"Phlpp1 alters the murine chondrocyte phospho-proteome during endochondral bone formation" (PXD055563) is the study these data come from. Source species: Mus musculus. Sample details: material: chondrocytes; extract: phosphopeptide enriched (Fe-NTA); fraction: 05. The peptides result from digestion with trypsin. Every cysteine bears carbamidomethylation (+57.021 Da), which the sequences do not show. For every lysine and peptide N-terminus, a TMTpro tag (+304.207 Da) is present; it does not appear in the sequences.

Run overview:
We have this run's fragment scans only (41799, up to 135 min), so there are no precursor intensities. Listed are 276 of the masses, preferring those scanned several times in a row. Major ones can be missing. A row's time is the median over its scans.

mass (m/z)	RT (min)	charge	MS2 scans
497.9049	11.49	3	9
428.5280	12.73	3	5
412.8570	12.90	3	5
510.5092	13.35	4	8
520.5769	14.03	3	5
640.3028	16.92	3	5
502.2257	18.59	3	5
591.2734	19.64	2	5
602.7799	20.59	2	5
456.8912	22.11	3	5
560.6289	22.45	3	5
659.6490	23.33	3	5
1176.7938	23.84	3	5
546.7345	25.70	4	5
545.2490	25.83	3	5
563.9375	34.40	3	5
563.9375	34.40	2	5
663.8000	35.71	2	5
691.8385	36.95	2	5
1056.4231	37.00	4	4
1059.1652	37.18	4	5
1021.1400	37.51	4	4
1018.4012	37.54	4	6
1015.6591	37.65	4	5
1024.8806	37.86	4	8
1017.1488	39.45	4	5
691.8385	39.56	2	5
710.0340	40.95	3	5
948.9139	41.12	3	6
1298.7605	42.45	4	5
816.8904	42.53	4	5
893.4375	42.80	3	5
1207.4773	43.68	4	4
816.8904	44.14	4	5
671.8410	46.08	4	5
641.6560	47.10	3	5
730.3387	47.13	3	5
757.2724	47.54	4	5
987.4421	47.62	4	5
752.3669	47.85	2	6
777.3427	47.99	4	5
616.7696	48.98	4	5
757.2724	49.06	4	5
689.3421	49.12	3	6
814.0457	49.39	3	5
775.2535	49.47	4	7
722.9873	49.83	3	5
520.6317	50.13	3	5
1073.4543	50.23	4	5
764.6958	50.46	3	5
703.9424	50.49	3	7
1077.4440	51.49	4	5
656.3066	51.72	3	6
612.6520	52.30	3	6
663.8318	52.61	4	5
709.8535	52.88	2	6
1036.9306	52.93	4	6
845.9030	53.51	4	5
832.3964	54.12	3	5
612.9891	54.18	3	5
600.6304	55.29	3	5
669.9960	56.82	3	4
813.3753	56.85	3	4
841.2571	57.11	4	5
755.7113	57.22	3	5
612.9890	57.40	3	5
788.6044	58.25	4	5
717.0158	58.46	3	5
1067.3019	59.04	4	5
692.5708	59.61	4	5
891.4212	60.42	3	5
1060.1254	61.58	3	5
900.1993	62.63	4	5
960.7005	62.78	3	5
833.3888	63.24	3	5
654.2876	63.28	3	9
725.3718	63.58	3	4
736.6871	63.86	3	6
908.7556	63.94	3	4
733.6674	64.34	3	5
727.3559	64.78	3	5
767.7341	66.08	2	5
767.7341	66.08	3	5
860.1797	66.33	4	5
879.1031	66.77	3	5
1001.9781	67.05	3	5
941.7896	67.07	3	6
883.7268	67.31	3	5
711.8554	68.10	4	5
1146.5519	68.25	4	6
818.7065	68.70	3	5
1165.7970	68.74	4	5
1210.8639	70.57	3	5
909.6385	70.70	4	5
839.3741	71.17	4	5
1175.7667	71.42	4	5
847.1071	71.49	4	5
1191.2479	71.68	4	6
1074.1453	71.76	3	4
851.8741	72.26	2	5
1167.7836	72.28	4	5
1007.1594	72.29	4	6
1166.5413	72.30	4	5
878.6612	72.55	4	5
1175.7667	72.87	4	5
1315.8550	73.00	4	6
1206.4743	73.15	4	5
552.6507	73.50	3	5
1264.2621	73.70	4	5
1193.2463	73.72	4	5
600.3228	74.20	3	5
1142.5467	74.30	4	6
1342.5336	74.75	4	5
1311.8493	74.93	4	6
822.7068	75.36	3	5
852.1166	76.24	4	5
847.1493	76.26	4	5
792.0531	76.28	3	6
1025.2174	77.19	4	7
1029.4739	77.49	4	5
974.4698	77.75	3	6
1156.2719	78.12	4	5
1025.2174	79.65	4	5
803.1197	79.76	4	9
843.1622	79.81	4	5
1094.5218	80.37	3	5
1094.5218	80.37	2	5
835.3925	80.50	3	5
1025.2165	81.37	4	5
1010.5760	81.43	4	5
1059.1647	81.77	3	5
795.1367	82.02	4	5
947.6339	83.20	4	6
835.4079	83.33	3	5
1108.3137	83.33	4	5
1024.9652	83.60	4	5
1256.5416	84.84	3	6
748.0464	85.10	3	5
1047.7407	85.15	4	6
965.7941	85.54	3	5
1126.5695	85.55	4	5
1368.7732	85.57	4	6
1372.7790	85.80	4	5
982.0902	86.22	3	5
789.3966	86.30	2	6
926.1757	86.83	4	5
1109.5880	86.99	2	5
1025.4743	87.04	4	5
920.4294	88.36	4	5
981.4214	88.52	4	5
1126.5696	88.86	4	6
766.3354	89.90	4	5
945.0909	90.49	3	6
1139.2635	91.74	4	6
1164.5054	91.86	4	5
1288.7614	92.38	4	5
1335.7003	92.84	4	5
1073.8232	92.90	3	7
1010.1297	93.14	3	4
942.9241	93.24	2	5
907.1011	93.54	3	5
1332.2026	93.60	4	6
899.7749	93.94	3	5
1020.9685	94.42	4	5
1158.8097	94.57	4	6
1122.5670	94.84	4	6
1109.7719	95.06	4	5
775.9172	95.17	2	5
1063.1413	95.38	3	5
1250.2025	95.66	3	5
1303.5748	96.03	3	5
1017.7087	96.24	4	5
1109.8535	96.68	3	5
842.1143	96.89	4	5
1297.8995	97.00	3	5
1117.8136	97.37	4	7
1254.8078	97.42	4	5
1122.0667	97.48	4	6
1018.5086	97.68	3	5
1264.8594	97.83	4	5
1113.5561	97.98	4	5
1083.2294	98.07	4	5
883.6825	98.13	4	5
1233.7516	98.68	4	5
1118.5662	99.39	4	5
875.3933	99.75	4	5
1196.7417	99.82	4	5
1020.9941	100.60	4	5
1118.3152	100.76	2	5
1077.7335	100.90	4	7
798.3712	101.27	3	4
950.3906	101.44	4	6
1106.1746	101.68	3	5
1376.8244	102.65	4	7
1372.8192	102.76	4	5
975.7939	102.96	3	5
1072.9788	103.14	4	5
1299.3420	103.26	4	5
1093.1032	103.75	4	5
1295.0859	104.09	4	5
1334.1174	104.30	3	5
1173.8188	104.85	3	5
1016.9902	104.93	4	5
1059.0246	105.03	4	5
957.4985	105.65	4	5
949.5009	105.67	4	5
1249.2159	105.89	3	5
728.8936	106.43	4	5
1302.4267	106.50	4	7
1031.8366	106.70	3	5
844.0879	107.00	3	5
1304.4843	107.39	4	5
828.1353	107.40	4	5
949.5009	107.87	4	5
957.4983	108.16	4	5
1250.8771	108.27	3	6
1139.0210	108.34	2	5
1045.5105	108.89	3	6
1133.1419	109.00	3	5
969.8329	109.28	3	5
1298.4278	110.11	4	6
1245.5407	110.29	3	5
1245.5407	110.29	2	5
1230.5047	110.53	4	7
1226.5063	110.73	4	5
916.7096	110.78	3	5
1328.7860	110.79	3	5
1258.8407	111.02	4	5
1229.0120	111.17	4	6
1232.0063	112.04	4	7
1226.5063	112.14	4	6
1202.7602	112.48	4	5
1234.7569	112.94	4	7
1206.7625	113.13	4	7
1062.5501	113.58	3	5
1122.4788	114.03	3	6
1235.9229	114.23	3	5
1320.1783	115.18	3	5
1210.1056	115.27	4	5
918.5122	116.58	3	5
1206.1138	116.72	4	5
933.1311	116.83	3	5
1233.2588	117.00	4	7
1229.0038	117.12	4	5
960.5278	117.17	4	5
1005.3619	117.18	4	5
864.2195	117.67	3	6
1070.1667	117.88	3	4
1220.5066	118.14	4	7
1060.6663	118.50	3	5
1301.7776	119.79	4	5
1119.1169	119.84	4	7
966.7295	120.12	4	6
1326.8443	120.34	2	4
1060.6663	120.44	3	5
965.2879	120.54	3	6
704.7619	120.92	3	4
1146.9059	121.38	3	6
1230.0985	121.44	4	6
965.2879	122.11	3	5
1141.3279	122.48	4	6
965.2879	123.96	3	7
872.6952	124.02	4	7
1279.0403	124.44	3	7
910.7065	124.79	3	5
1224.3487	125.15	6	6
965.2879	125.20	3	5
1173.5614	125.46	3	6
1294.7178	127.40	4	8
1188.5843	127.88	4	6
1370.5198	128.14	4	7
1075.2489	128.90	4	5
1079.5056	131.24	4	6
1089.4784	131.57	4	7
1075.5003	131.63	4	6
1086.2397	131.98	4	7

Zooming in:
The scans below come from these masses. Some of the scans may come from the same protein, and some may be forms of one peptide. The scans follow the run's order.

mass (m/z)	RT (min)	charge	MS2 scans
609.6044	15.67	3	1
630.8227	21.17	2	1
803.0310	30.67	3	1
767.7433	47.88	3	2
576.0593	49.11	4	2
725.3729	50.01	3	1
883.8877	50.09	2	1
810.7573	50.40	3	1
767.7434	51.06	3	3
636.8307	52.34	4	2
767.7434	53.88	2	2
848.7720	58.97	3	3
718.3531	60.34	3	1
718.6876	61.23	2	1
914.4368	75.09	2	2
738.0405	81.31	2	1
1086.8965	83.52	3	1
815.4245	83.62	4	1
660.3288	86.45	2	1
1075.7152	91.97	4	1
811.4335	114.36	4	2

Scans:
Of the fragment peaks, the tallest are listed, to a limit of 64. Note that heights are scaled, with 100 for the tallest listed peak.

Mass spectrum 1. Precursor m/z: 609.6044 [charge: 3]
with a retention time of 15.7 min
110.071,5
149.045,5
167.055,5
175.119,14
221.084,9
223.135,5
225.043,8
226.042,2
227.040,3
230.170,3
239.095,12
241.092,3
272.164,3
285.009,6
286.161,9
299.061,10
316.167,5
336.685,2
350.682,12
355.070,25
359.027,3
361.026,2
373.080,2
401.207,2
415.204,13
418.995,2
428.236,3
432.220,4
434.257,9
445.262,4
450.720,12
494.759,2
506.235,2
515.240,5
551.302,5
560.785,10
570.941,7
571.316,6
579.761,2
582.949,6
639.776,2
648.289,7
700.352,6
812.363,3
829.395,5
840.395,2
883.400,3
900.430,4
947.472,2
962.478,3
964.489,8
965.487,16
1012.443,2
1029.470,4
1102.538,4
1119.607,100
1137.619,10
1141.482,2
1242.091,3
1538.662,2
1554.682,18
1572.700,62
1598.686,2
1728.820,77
Match: EHEEAES[Phospho]GEGGRR
Estimated confidence: 99%
Competing matches: -
From: Solute carrier family 12 member 4 (Slc12a4, Q9JIS8)
Peak identities: y1 at 175.119, b4^2+ at 415.204, b3^2+ at 350.682, b5^2+ at 450.720, b2^2+ at 286.161, b1 at 434.257, y12-98^2+ at 648.289, b3 at 700.352, b2 at 571.316, b4 at 829.395, y6^2+ at 316.167, y4^2+ at 223.135, b6^2+ at 515.240, H immonium at 110.071, b6 at 1029.470, b5 at 900.430, y4 at 445.262, y4-17 at 428.236, b6-18^2+ at 506.235, y11-98^2+ at 579.761

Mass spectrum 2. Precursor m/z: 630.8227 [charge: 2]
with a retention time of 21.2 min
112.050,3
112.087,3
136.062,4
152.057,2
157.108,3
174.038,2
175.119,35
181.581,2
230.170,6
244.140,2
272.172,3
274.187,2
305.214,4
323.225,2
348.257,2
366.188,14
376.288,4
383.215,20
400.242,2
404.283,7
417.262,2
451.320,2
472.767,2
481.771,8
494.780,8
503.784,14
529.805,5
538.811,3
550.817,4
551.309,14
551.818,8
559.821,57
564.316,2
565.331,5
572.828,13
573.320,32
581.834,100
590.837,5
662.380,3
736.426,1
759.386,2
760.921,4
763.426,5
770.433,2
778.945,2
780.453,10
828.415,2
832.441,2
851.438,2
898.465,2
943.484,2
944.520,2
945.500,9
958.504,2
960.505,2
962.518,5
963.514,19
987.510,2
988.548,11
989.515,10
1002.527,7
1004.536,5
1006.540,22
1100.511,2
Match: VSGNTS[Phospho]RR
Estimated confidence: 98%
Competing matches: -
From: Heterogeneous nuclear ribonucleoproteins C1/C2 (Hnrnpc, Q9Z204)
Peak identities: prec-98^2+ at 581.834, y1 at 175.119, b7-98 at 988.548, b7-98^2+ at 494.780, b1 at 404.283, b5 at 763.426, a1 at 376.288, cleaved tag at 305.214, b4 at 662.380, y1-18 at 157.108, R-17 immonium at 112.087, y7-98 at 759.386, y3-98 at 400.242, b6-98 at 832.441

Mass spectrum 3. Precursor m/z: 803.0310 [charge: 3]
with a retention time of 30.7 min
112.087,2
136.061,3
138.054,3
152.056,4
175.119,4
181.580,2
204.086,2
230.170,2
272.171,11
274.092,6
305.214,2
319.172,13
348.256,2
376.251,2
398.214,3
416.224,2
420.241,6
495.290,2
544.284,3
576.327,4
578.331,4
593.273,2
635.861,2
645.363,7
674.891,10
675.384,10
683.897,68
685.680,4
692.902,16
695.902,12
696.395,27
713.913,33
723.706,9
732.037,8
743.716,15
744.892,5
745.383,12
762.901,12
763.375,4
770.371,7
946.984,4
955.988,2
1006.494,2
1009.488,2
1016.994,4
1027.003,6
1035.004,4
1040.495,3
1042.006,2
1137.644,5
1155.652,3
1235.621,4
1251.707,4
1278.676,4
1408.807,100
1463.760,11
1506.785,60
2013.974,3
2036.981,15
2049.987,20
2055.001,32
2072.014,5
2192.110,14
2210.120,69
Match: AAS[Phospho]SESS[Phospho]GDREKDSGR
Estimated confidence: 20%
Competing matches: AAS[Phospho]SES[Phospho]SGDREKDSGR (20%); AAS[Phospho]S[Phospho]ESSGDREKDSGR (15%); AASS[Phospho]ESS[Phospho]GDREKDSGR (15%); another sequence or form (30%)
The fragments leave the site open.
From: Splicing factor 3B subunit 2 (Sf3b2, Q3UJB0), if the peptide is right
Peak identities, taking the likeliest candidate: y3 at 319.172, prec-98^3+ at 770.371, y1 at 175.119, y7^2+ at 576.327, a1 at 348.256, R-17 immonium at 112.087, b1 at 376.251, cleaved tag at 305.214

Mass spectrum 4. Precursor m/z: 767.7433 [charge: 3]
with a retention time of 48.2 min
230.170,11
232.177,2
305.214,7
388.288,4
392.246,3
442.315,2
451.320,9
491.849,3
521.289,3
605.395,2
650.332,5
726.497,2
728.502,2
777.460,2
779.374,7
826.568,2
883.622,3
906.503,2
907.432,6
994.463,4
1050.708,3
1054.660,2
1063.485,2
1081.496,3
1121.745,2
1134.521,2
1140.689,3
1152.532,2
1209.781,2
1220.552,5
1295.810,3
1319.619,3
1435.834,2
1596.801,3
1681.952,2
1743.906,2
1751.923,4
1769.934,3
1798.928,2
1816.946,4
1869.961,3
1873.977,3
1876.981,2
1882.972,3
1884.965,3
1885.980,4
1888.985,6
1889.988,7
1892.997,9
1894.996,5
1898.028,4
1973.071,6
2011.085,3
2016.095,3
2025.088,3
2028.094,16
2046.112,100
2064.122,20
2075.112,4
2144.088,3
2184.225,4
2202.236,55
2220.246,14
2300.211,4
Match: SEEEQSSAS[Phospho]VKK
Estimated confidence: 90%
Competing matches: -
From: Heterogeneous nuclear ribonucleoproteins C1/C2 (Hnrnpc, Q9Z204)
Peak identities: y1 at 451.320, b4 at 779.374, cleaved tag at 305.214, b5 at 907.432, b3 at 650.332, b6 at 994.463, y3^2+ at 491.849, b2 at 521.289, b1 at 392.246, y2 at 883.622, b7 at 1081.496, y2^2+ at 442.315, y6-98^2+ at 605.395, b7-18 at 1063.485, b8-18 at 1134.521, y9-98^2+ at 777.460, y11-98^2+ at 906.503, b8 at 1152.532, y6-98 at 1209.781

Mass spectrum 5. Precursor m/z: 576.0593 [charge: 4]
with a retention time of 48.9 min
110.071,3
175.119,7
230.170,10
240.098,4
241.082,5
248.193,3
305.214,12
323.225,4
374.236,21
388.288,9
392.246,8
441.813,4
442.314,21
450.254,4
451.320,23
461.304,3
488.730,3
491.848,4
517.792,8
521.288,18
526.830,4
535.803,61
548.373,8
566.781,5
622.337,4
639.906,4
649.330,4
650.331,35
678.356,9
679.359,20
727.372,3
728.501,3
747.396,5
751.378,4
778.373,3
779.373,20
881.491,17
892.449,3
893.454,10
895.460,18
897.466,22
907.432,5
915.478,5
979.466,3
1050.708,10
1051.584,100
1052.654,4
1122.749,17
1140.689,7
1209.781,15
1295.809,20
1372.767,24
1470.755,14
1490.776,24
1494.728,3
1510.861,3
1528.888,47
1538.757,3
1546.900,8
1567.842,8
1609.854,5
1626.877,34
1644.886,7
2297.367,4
Match: SEEEQSSAS[Phospho]VKK
Estimated confidence: 50%
Competing matches: SEEEQS[Phospho]SASVKK (30%); SEEEQSS[Phospho]ASVKK (20%)
The fragments leave the site open.
From: Heterogeneous nuclear ribonucleoproteins C1/C2 (Hnrnpc, Q9Z204)
Peak identities, taking the likeliest candidate: b3 at 650.331, y1 at 451.320, y2^2+ at 442.314, b4 at 779.373, b2 at 521.288, y5-98 at 1122.749, y6-98 at 1209.781, cleaved tag at 305.214, b1 at 392.246, b5 at 907.432, a4 at 751.378, a3 at 622.337, y3^2+ at 491.848

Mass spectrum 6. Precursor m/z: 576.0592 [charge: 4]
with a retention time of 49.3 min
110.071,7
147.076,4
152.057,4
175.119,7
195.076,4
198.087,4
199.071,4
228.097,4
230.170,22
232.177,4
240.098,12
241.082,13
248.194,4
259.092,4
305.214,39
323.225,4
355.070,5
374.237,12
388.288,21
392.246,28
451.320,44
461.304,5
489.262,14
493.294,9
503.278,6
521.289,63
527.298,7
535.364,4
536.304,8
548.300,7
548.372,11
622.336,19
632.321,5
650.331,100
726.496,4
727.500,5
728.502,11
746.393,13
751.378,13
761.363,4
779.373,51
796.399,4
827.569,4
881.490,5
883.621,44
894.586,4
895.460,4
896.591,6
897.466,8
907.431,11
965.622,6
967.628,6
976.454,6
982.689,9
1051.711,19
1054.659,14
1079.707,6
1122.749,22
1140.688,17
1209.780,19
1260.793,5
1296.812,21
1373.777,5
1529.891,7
The same neutral mass as scan 4, at another charge. Recurring here: that scan's b1, b2, b3, b4, b5, y1 and y2.
Match: SEEEQSSAS[Phospho]VKK
Estimated confidence: 55%
Competing matches: SEEEQSS[Phospho]ASVKK (30%); SEEEQS[Phospho]SASVKK (10%)
The fragments leave the site open.
From: Heterogeneous nuclear ribonucleoproteins C1/C2 (Hnrnpc, Q9Z204)
Peak identities, taking the likeliest candidate: b3 at 650.331, b2 at 521.289, b4 at 779.373, y1 at 451.320, y2 at 883.621, cleaved tag at 305.214, b1 at 392.246, y5-98 at 1122.749, y7-98 at 1296.812, y6-98 at 1209.780, a3 at 622.336, y4-98 at 1051.711, a4 at 751.378, internal EE-18 at 241.082, b5 at 907.431, y3 at 982.689, a2 at 493.294, b6-18 at 976.454, b2-18 at 503.278, b3-18 at 632.321, internal EE at 259.092, b4-18 at 761.363

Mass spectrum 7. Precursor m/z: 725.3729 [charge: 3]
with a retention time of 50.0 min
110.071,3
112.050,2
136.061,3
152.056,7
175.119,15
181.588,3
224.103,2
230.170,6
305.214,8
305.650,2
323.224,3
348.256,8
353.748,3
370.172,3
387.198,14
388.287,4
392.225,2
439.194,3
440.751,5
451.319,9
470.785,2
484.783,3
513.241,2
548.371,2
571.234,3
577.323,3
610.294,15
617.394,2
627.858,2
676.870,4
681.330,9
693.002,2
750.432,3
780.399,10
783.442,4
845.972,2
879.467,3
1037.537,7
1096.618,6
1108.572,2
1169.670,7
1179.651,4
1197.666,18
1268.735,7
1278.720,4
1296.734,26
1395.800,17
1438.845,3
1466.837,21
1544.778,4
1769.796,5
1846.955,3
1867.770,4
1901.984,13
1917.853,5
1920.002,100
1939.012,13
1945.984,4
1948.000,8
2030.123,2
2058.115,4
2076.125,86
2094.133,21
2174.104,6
Match: ARPGGGPAAGTVVAPGS[Phospho]PDR
Estimated confidence: 99%
Competing matches: -
From: Zinc finger protein 28 (Zfp28, P10078)
Peak identities: b12 at 1296.734, b14 at 1466.837, b11 at 1197.666, b13 at 1395.800, y6-98 at 610.294, y1 at 175.119, y3 at 387.198, y8-98 at 780.399, y7-98 at 681.330, a1 at 348.256, cleaved tag at 305.214, a12 at 1268.735, y11-98 at 1037.537, a11 at 1169.670, b10 at 1096.618, prec at 2174.104, b7-17^2+ at 440.751, y18-98 at 1544.778, b6-17 at 783.442, b11-18 at 1179.651, b12-18 at 1278.720, a14 at 1438.845, y3-17 at 370.172, b8^2+ at 484.783, y9-98 at 879.467, y5-98 at 513.241, y12-98 at 1108.572, y6-98^2+ at 305.650, b6-17^2+ at 392.225

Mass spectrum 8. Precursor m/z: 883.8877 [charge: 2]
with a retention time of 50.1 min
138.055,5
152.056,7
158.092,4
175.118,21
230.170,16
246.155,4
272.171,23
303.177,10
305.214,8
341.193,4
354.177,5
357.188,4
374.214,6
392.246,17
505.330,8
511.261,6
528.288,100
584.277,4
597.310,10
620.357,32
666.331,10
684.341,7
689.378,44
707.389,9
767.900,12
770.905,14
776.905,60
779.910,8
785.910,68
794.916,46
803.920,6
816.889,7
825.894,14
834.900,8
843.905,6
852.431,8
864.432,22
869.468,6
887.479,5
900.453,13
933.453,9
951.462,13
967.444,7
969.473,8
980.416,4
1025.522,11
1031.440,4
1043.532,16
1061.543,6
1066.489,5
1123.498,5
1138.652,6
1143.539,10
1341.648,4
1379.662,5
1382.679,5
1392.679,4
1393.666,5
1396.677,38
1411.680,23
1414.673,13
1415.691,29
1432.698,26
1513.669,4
Match: SLDS[Phospho]PTSS[Phospho]PGAGAR
Estimated confidence: 95%
Competing matches: -
From: GEM-interacting protein (Gmip, Q6PGG2)
Peak identities: y6 at 528.288, b4-98 at 689.378, b3 at 620.357, y1 at 175.118, b1 at 392.246, y3 at 303.177, y7-98 at 597.310, b2 at 505.330, cleaved tag at 305.214, prec-98^2+ at 834.900, b6-18 at 967.444, y8-98 at 684.341, y4 at 374.214, y6-17 at 511.261, internal PGAGA at 354.177, b6-98 at 887.479, y2 at 246.155, y10 at 980.416, y4-17 at 357.188, y1-17 at 158.092

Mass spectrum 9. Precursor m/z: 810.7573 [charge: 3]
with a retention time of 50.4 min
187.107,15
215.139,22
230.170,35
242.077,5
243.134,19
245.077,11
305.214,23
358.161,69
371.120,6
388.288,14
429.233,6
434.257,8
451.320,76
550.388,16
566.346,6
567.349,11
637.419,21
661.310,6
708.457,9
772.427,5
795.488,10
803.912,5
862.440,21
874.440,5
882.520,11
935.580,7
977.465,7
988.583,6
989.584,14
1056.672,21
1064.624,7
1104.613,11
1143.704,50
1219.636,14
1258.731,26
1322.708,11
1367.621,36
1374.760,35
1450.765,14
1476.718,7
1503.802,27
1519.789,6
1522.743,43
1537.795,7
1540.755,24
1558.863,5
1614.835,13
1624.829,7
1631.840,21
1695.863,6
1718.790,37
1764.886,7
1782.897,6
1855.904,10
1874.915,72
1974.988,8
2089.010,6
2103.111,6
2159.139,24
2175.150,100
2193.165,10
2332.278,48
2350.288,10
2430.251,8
Match: EKS[Phospho]EEEQSSASVK
Estimated confidence: 95%
Competing matches: -
From: Heterogeneous nuclear ribonucleoproteins C1/C2 (Hnrnpc, Q9Z204)
Peak identities: y1 at 451.320, cleaved tag at 305.214, y3 at 637.419, y2 at 550.388, b7-98 at 1450.765, b6-98 at 1322.708, y6 at 882.520, y5 at 795.488, y4 at 708.457, prec at 2430.251, b1 at 434.257, b3-98 at 935.580, b9-98 at 1624.829, b4-98 at 1064.624, b8-98 at 1537.795, b10-98 at 1695.863, b11-98 at 1782.897

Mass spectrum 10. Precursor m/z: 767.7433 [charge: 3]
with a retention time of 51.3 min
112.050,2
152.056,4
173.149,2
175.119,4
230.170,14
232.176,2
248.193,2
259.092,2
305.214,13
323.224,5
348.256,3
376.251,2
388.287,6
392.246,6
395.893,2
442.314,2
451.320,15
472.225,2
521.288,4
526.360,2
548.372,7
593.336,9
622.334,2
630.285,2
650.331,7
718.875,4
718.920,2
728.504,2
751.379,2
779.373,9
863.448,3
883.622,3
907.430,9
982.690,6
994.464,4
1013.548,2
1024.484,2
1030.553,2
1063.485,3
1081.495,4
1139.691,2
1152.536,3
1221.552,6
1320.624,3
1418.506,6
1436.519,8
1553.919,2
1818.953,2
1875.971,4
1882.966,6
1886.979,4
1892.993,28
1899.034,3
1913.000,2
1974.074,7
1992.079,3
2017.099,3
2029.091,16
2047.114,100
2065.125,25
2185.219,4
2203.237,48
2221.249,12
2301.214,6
Same precursor as scan 4, but 3 min later. Recurring here: scan 4's b4, b5, b6, b7, b8, y1, y2 and y2^2+.
Match: SEEEQSSAS[Phospho]VKK
Estimated confidence: 99%
Competing matches: -
From: Heterogeneous nuclear ribonucleoproteins C1/C2 (Hnrnpc, Q9Z204)
Peak identities: y1 at 451.320, cleaved tag at 305.214, b5 at 907.430, b4 at 779.373, b3 at 650.331, prec at 2301.214, y3 at 982.690, b9-98 at 1221.552, b1 at 392.246, b2 at 521.288, b6 at 994.464, b7 at 1081.495, y2 at 883.622, b7-18 at 1063.485, b10-98 at 1320.624, b8 at 1152.536, y2^2+ at 442.314, y9-98 at 1553.919, y4-98^2+ at 526.360, a3 at 622.334, a4 at 751.379

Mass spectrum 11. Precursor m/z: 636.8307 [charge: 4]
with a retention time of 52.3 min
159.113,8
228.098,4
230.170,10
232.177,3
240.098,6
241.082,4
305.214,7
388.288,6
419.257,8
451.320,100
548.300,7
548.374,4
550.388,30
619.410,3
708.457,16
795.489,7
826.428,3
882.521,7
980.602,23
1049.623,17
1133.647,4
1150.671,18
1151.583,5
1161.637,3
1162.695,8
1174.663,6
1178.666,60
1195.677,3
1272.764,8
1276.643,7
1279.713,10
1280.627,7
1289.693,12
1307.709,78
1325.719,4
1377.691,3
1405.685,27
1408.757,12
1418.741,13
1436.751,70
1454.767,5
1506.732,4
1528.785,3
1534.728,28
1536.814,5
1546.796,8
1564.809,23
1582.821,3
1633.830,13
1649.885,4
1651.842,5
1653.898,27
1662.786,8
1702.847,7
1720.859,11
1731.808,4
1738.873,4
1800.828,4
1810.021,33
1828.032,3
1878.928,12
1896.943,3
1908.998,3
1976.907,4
Compared with scan 9, this peptide measures about 114.04 Da heavier. Shared peaks include scan 9's y1, y2, y4, y5 and y6. Shifted by that mass: scan 9's b1 to 548.300 (b2 here).
Match: NEKS[Phospho]EEEQSSASVK
Estimated confidence: 99%
Competing matches: -
From: Heterogeneous nuclear ribonucleoproteins C1/C2 (Hnrnpc, Q9Z204)
Peak identities: y1 at 451.320, b6-98 at 1307.709, b7-98 at 1436.751, b5-98 at 1178.666, y2 at 550.388, b7 at 1534.728, b6 at 1405.685, b3 at 980.602, b8-98 at 1564.809, b4-98 at 1049.623, y4 at 708.457, b8 at 1662.786, b1 at 419.257, y5 at 795.489, b5 at 1276.643, y6 at 882.521, cleaved tag at 305.214, b2 at 548.300, b9-98 at 1651.842, a7 at 1506.732, b12-18 at 1976.907, b10-98 at 1738.873, b9-18 at 1731.808, b9-98^2+ at 826.428, y3-18 at 619.410, a6 at 1377.691, b12-98 at 1896.943

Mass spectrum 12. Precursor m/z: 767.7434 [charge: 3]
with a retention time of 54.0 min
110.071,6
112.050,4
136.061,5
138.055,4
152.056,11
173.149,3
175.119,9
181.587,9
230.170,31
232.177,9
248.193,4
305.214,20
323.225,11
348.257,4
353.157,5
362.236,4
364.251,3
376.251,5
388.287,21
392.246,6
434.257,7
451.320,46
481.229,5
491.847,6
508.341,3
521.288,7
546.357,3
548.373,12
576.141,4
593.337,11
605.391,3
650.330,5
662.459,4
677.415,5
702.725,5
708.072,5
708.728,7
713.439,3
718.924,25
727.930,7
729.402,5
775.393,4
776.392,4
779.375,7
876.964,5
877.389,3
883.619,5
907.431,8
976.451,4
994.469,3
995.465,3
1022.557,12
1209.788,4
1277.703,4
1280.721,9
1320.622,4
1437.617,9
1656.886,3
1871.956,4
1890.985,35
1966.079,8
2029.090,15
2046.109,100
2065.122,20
The same precursor as scan 4, but 6 min later. A modification may sit on another residue here, which would move the fragments between the two sites. Recurring here: scan 4's b2, b3, b4, b5, b6, y1, y2 and y3^2+.
Match: SEEEQSS[Phospho]ASVKK
Estimated confidence: 50%
Competing matches: SEEEQSSAS[Phospho]VKK (50%)
The fragments leave the site open.
From: Heterogeneous nuclear ribonucleoproteins C1/C2 (Hnrnpc, Q9Z204)
Peak identities, taking the likeliest candidate: y1 at 451.320, cleaved tag at 305.214, b5 at 907.431, b4 at 779.375, b2 at 521.288, y3^2+ at 491.847, b1 at 392.246, b3 at 650.330, y2 at 883.619, b11-98^2+ at 876.964, b10-98 at 1320.622, b6-18 at 976.451, y6-98 at 1209.788, b6 M+1 at 995.465, b6 at 994.469, a1 at 364.251, y6-98^2+ at 605.391

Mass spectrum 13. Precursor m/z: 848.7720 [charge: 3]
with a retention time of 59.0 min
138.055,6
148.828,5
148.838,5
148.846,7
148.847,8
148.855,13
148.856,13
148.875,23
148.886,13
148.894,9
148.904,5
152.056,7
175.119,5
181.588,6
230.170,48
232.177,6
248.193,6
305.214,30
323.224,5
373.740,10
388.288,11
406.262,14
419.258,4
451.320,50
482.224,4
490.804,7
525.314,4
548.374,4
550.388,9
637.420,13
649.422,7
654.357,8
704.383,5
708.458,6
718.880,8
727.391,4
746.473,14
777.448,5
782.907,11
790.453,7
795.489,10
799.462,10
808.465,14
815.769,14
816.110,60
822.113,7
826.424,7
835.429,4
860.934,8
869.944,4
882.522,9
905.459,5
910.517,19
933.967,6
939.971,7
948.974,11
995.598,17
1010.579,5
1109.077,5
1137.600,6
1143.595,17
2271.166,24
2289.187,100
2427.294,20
The same neutral mass as scan 11, at another charge, but 7 min later. Recurring here: scan 11's b1, y1, y2, y4, y5 and y6.
Match: NEKS[Phospho]EEEQSSASVK
Estimated confidence: 99%
Competing matches: -
From: Heterogeneous nuclear ribonucleoproteins C1/C2 (Hnrnpc, Q9Z204)
Peak identities: prec-98^3+ at 816.110, y1 at 451.320, cleaved tag at 305.214, y3 at 637.420, b12-98^2+ at 948.974, b8-98^2+ at 782.907, y5 at 795.489, y2 at 550.388, y6 at 882.522, b7-98^2+ at 718.880, b6-98^2+ at 654.357, b3^2+ at 490.804, b9-98^2+ at 826.424, y4 at 708.458, y7 at 1010.579, b11-98^2+ at 905.459, b10-98^2+ at 869.944, b1 at 419.258, b4-98^2+ at 525.314

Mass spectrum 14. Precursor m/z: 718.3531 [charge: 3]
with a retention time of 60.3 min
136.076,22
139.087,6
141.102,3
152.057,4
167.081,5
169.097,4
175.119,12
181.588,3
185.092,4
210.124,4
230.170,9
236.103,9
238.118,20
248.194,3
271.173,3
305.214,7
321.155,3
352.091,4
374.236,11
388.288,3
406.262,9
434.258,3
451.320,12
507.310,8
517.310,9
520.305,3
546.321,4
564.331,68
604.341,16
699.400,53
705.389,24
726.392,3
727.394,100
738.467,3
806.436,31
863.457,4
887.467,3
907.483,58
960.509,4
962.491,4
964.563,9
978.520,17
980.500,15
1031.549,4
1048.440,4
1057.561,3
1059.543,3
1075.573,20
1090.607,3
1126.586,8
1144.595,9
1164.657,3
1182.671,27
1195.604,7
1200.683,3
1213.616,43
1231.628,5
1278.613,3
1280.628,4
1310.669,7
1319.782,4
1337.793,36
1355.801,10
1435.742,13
Match: TTGYPSS[Phospho]PATTTSGTALR
Estimated confidence: 85%
Competing matches: TTGYPS[Phospho]SPATTTSGTALR (10%)
The fragments leave the site open.
From: Chromodomain-helicase-DNA-binding protein 8 (Chd8, Q09XV5)
Peak identities, taking the likeliest candidate: b4 at 727.394, b3 at 564.331, y9 at 907.483, a4 at 699.400, y8 at 806.436, y7 at 705.389, Y immonium at 136.076, y11 at 1075.573, y10 at 978.520, y6 at 604.341, b7-98 at 980.500, y1 at 175.119, b1 at 406.262, y5 at 517.310, y12-98 at 1144.595, b2 at 507.310, cleaved tag at 305.214, y13-98 at 1231.628, internal PS-18 at 167.081, y10-18 at 960.509, internal PS at 185.092, internal PA at 169.097, b3-18 at 546.321, internal PSS[Phospho] at 352.091, y11-18 at 1057.561, internal PA-28 at 141.102, y2-17 at 271.173

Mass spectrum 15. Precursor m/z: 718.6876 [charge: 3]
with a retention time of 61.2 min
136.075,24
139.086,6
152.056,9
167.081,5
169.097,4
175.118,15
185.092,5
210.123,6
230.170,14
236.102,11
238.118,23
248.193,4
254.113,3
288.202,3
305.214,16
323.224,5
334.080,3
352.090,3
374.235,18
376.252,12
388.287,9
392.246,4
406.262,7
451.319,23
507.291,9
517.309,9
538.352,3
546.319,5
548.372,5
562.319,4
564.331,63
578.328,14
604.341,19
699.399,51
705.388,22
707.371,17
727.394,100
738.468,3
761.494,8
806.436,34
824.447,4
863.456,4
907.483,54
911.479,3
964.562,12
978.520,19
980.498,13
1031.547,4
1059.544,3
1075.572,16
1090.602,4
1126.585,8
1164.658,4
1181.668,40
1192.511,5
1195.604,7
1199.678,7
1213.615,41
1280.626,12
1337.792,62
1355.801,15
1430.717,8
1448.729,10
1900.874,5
Match: TTGYPSS[Phospho]PATTTSGTALR picked at isotope +1
Estimated confidence: 98%
Competing matches: -
From: Chromodomain-helicase-DNA-binding protein 8 (Chd8, Q09XV5)
Peak identities: b4 at 727.394, b3 at 564.331, y9 at 907.483, a4 at 699.399, y8 at 806.436, Y immonium at 136.075, y7 at 705.388, y10 at 978.520, y6 at 604.341, y11 at 1075.572, cleaved tag at 305.214, y1 at 175.118, b7-98 at 980.498, y5 at 517.309, b1 at 406.262, internal PS-18 at 167.081, internal PS at 185.092, b3-18 at 546.319, internal PA at 169.097, b5 at 824.447, internal PSS[Phospho] at 352.090, internal PSS[Phospho]-18 at 334.080, y2 at 288.202, b6 at 911.479

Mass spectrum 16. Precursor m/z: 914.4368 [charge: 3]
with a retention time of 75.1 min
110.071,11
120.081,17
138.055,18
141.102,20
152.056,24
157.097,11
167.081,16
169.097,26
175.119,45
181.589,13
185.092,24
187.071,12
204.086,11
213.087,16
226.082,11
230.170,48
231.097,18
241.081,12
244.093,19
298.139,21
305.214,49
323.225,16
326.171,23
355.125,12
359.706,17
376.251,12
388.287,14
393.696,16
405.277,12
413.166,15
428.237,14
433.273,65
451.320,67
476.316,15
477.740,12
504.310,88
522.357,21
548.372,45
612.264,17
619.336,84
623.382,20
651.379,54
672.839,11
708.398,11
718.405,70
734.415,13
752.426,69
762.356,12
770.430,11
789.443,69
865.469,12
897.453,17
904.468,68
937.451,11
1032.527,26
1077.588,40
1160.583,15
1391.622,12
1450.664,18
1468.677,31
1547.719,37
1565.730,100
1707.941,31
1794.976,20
Match: QAFTPIDPPSGSADVS[Phospho]PAGDRDR picked at isotope +1
Estimated confidence: 85%
Competing matches: another sequence or form (15%)
From: Hamartin (Tsc1, Q9EP53)
Peak identities: y16-98 at 1565.730, b2 at 504.310, b4 at 752.426, b1 at 433.273, b3 at 651.379, cleaved tag at 305.214, y1 at 175.119, b7 at 1077.588, y15-98 at 1468.677, internal PID at 326.171, a3 at 623.382, internal AGD at 244.093, F immonium at 120.081, y7^2+ at 393.696, a2 at 476.316, y3-18 at 428.237, b4-18 at 734.415, y9-98^2+ at 477.740, a1 at 405.277

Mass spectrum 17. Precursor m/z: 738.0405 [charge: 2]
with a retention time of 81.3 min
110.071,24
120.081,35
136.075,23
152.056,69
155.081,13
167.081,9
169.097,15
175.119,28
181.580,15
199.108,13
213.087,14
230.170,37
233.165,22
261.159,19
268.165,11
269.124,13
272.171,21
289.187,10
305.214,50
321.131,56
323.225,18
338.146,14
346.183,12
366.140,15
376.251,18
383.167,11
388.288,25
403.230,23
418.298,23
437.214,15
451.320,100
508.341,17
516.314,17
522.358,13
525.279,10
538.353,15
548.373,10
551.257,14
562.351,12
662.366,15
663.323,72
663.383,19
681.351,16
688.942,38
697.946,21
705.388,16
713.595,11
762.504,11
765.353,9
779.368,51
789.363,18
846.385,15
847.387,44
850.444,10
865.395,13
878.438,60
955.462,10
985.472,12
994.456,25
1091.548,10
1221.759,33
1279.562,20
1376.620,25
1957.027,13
Match: unidentified

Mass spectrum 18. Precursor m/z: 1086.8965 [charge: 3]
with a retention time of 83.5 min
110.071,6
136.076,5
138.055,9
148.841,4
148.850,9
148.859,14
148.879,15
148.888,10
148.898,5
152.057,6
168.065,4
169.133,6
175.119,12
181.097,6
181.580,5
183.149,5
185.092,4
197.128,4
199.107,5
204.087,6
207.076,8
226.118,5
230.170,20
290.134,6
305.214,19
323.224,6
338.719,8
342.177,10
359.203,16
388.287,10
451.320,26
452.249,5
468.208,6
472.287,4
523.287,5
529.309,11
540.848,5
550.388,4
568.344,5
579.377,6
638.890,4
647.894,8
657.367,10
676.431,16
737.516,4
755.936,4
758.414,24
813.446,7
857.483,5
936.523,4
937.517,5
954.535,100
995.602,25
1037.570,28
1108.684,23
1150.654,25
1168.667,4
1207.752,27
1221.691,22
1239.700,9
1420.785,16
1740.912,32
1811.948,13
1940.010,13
Match: KEELVSSEDDAQALT[Phospho]PVTQGLPSR
Estimated confidence: 99%
Competing matches: -
From: E3 ubiquitin-protein ligase BRE1B (Rnf40, Q3U319)
Peak identities: y9 at 954.535, b10 at 1740.912, y10-98 at 1037.570, b5 at 1207.752, b3 at 995.602, y11-98 at 1150.654, y7 at 758.414, b4 at 1108.684, y12-98 at 1221.691, cleaved tag at 305.214, y3 at 359.203, y14-98 at 1420.785, b12 at 1940.010, b11 at 1811.948, y1 at 175.119, y5 at 529.309, y3-17 at 342.177, y6 at 657.367, b6^2+ at 647.894, b9^2+ at 813.446, internal PV-28 at 169.133, y9-17 at 937.517, y8 at 857.483, internal PV at 197.128, b8^2+ at 755.936, internal PS at 185.092, b1 at 737.516, y9-18 at 936.523, b6-18^2+ at 638.890, y4 at 472.287

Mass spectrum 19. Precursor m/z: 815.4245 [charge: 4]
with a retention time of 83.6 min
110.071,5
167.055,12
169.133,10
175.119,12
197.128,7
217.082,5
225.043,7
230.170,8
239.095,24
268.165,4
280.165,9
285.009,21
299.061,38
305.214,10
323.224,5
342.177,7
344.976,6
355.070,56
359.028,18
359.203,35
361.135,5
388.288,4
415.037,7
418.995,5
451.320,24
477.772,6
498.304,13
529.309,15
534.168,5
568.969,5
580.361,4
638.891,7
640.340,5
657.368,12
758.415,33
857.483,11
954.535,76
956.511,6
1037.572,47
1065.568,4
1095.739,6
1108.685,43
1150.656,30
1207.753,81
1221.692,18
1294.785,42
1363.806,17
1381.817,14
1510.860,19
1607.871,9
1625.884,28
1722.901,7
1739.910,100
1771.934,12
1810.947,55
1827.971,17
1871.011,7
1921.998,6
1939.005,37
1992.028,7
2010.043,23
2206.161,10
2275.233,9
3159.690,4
Same neutral mass as scan 18, at another charge and at about the same time. Recurring here: that scan's b5, y1, y3, y5, y6, y7, y8 and y9.
Match: KEELVSSEDDAQALT[Phospho]PVTQGLPSR
Estimated confidence: 99%
Competing matches: -
From: E3 ubiquitin-protein ligase BRE1B (Rnf40, Q3U319)
Peak identities: b5 at 1207.753, y9 at 954.535, y10-98 at 1037.572, b4 at 1108.685, b6 at 1294.785, y3 at 359.203, y7 at 758.415, y11-98 at 1150.656, b9 at 1625.884, b8 at 1510.860, y12-98 at 1221.692, b7-18 at 1363.806, y5 at 529.309, b7 at 1381.817, b3^2+ at 498.304, y6 at 657.368, y1 at 175.119, y8 at 857.483, internal PV-28 at 169.133, cleaved tag at 305.214, b9-18 at 1607.871, b10-18 at 1722.901, internal PV at 197.128, y3-17 at 342.177, b6-18^2+ at 638.891, y9^2+ at 477.772, b12-18 at 1921.998, y6-17 at 640.340, internal SE at 217.082, internal GLP at 268.165

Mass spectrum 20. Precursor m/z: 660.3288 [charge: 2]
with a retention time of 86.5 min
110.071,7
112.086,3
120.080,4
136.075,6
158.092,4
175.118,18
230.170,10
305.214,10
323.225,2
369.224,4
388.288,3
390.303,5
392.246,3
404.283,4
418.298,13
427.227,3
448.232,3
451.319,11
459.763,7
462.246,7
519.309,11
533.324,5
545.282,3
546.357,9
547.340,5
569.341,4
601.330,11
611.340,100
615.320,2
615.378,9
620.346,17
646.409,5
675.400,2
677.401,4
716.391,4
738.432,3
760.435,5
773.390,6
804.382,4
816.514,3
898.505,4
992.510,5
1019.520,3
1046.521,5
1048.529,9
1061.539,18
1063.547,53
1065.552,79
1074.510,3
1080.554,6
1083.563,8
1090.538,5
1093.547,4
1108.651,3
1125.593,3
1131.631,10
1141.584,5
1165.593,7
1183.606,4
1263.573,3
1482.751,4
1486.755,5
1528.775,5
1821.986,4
Match: IQMT[Phospho]WTR
Estimated confidence: 98%
Competing matches: -
From: Solute carrier family 12 member 4 (Slc12a4, Q9JIS8)
Peak identities: prec-98^2+ at 611.340, y1 at 175.118, b1 at 418.298, cleaved tag at 305.214, b2 at 546.357, y3 at 462.246, b4-98 at 760.435, a1 at 390.303, y6-98 at 804.382, b3 at 677.401, y1-17 at 158.092, y4-98 at 545.282, R-17 immonium at 112.086

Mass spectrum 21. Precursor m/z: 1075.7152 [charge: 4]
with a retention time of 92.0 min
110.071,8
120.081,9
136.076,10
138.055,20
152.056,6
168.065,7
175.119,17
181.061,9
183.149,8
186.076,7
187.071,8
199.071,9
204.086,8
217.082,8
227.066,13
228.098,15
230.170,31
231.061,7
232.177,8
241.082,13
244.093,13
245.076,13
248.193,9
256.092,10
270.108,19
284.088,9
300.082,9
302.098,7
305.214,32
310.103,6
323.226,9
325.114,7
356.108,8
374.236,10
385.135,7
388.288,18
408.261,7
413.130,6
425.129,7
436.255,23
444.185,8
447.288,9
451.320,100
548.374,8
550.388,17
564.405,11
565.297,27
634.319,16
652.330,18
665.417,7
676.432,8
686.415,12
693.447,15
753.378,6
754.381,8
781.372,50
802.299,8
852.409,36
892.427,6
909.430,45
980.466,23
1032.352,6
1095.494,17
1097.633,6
Match: MESEAGADDS[Phospho]AEEGDLLDDDDNEDRGDDQLELK
Estimated confidence: 90%
Competing matches: -
From: Heterogeneous nuclear ribonucleoproteins C1/C2 (Hnrnpc, Q9Z204)
Peak identities: y1 at 451.320, b4 at 781.372, b6 at 909.430, b5 at 852.409, cleaved tag at 305.214, b2 at 565.297, b7 at 980.466, b1 at 436.255, b3 at 652.330, b8 at 1095.494, b3-18 at 634.319, y3 at 693.447, internal ED at 245.076, internal ED-18 at 227.066, internal NE at 244.093, y2 at 564.405, internal ES-18 at 199.071, internal AD at 187.071, internal ES at 217.082, internal DRGD at 444.185, internal DD at 231.061, internal ADD at 302.098, a1 at 408.261, a4 at 753.378

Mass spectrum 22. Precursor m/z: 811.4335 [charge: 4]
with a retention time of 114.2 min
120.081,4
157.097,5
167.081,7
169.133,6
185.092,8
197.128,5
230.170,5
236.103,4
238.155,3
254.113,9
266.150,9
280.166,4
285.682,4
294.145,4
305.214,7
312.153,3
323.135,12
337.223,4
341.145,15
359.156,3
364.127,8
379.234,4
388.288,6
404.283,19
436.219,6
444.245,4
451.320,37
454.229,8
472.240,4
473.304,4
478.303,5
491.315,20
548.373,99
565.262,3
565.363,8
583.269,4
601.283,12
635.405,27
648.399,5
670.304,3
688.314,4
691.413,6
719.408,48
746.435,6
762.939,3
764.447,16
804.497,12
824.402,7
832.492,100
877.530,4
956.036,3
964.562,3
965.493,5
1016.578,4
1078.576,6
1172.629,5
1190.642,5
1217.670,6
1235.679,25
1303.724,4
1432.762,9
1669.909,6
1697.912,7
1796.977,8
Match: VSPMLPSSSLEVS[Phospho]PVLPSSSLESPK
Estimated confidence: 99%
Competing matches: -
From: Myosin IXb (Myo9b, E9PZW8)
Peak identities: b5 at 832.492, y2 at 548.373, b4 at 719.408, y1 at 451.320, y3 at 635.405, y9 at 1235.679, b2 at 491.315, b1 at 404.283, y4 at 764.447, a5 at 804.497, internal PSSSLE at 601.283, b11 at 1432.762, internal VS[Phospho]P at 364.127, internal SP at 185.092, b15-98 at 1796.977, internal SP-18 at 167.081, cleaved tag at 305.214, b14-98 at 1697.912, y4-18 at 746.435, a4 at 691.413, y9-18 at 1217.670, internal PV-28 at 169.133, internal SP-28 at 157.097, internal PV at 197.128, b9 at 1190.642, b9-18 at 1172.629, b2-18 at 473.304, internal PSSSL at 472.240, b7 at 1016.578, b10 at 1303.724, y5 at 877.530, y6 at 964.562, internal PSSS at 359.156

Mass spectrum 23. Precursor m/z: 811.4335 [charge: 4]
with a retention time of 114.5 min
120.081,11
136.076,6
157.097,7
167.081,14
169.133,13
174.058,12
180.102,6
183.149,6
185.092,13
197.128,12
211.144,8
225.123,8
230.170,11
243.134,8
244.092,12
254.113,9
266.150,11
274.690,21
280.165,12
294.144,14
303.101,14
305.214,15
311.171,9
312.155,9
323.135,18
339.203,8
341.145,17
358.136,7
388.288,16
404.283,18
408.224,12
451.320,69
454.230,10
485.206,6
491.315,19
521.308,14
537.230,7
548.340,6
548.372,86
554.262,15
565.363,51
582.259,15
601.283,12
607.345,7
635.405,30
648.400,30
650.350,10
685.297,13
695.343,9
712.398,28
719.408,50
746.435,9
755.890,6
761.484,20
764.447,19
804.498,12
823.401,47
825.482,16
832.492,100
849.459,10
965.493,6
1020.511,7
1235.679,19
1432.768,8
The same precursor as scan 22 and at about the same time. The peaks in common include that scan's b4, b5, b11, y1, y2, y3, y4 and y9.
Match: VSPMLPSSSLEVS[Phospho]PVLPSSSLESPK
Estimated confidence: 75%
Competing matches: VSPMLPS[Phospho]SSLEVSPVLPSSSLESPK (5%); VSPMLPSS[Phospho]SLEVSPVLPSSSLESPK (5%); another sequence or form (15%)
The fragments leave the site open.
From: Myosin IXb (Myo9b, E9PZW8)
Peak identities, taking the likeliest candidate: b5 at 832.492, y2 at 548.372, y1 at 451.320, b4 at 719.408, y3 at 635.405, y2^2+ at 274.690, y9 at 1235.679, b2 at 491.315, y4 at 764.447, b1 at 404.283, cleaved tag at 305.214, internal PSSSLE at 601.283, a5 at 804.498, y4-18 at 746.435, b11 at 1432.768

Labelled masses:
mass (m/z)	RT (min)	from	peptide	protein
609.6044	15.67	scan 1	EHEEAES[Phospho]GEGGRR	Slc12a4
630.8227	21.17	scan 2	VSGNTS[Phospho]RR	Hnrnpc
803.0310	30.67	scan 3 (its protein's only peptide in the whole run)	AAS[Phospho]SESS[Phospho]GDREKDSGR (only a guess)	Sf3b2, if the peptide is right (rests on one peptide)
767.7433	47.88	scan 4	SEEEQSSAS[Phospho]VKK	Hnrnpc
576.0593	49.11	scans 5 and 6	SEEEQSSAS[Phospho]VKK (site uncertain)	Hnrnpc
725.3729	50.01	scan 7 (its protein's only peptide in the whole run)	ARPGGGPAAGTVVAPGS[Phospho]PDR	Zfp28 (rests on one peptide)
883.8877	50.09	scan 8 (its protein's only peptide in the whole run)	SLDS[Phospho]PTSS[Phospho]PGAGAR	Gmip (rests on one peptide)
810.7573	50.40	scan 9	EKS[Phospho]EEEQSSASVK	Hnrnpc
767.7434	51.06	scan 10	SEEEQSSAS[Phospho]VKK	Hnrnpc
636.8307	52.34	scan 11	NEKS[Phospho]EEEQSSASVK	Hnrnpc
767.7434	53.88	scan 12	SEEEQSS[Phospho]ASVKK (site uncertain)	Hnrnpc
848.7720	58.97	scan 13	NEKS[Phospho]EEEQSSASVK	Hnrnpc
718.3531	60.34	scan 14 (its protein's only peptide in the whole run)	TTGYPSS[Phospho]PATTTSGTALR (site uncertain)	Chd8 (rests on one peptide)
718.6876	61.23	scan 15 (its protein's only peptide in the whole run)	TTGYPSS[Phospho]PATTTSGTALR picked at isotope +1	Chd8 (rests on one peptide)
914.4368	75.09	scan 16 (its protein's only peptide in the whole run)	QAFTPIDPPSGSADVS[Phospho]PAGDRDR picked at isotope +1	Tsc1 (rests on one peptide)
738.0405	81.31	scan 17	unlabelled	-
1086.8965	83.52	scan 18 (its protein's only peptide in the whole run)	KEELVSSEDDAQALT[Phospho]PVTQGLPSR	Rnf40 (rests on one peptide)
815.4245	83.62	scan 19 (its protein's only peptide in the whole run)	KEELVSSEDDAQALT[Phospho]PVTQGLPSR	Rnf40 (rests on one peptide)
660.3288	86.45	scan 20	IQMT[Phospho]WTR	Slc12a4
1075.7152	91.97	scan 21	MESEAGADDS[Phospho]AEEGDLLDDDDNEDRGDDQLELK	Hnrnpc
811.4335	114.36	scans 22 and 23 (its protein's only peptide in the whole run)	VSPMLPSSSLEVS[Phospho]PVLPSSSLESPK	Myo9b (rests on one peptide)

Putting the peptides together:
- Scans 1 and 20: 2 peptides of Solute carrier family 12 member 4 (Slc12a4, Q9JIS8). These scans cover residues 98-110 and 980-986 of its 1085 residues.
- Scans 2, 4, 5, 6, 9, 10, 11, 12, 13 and 21: 5 peptides of Heterogeneous nuclear ribonucleoproteins C1/C2 (Hnrnpc, Q9Z204). These scans cover residues 161-168, 238-252 and 259-291 of its 313 residues.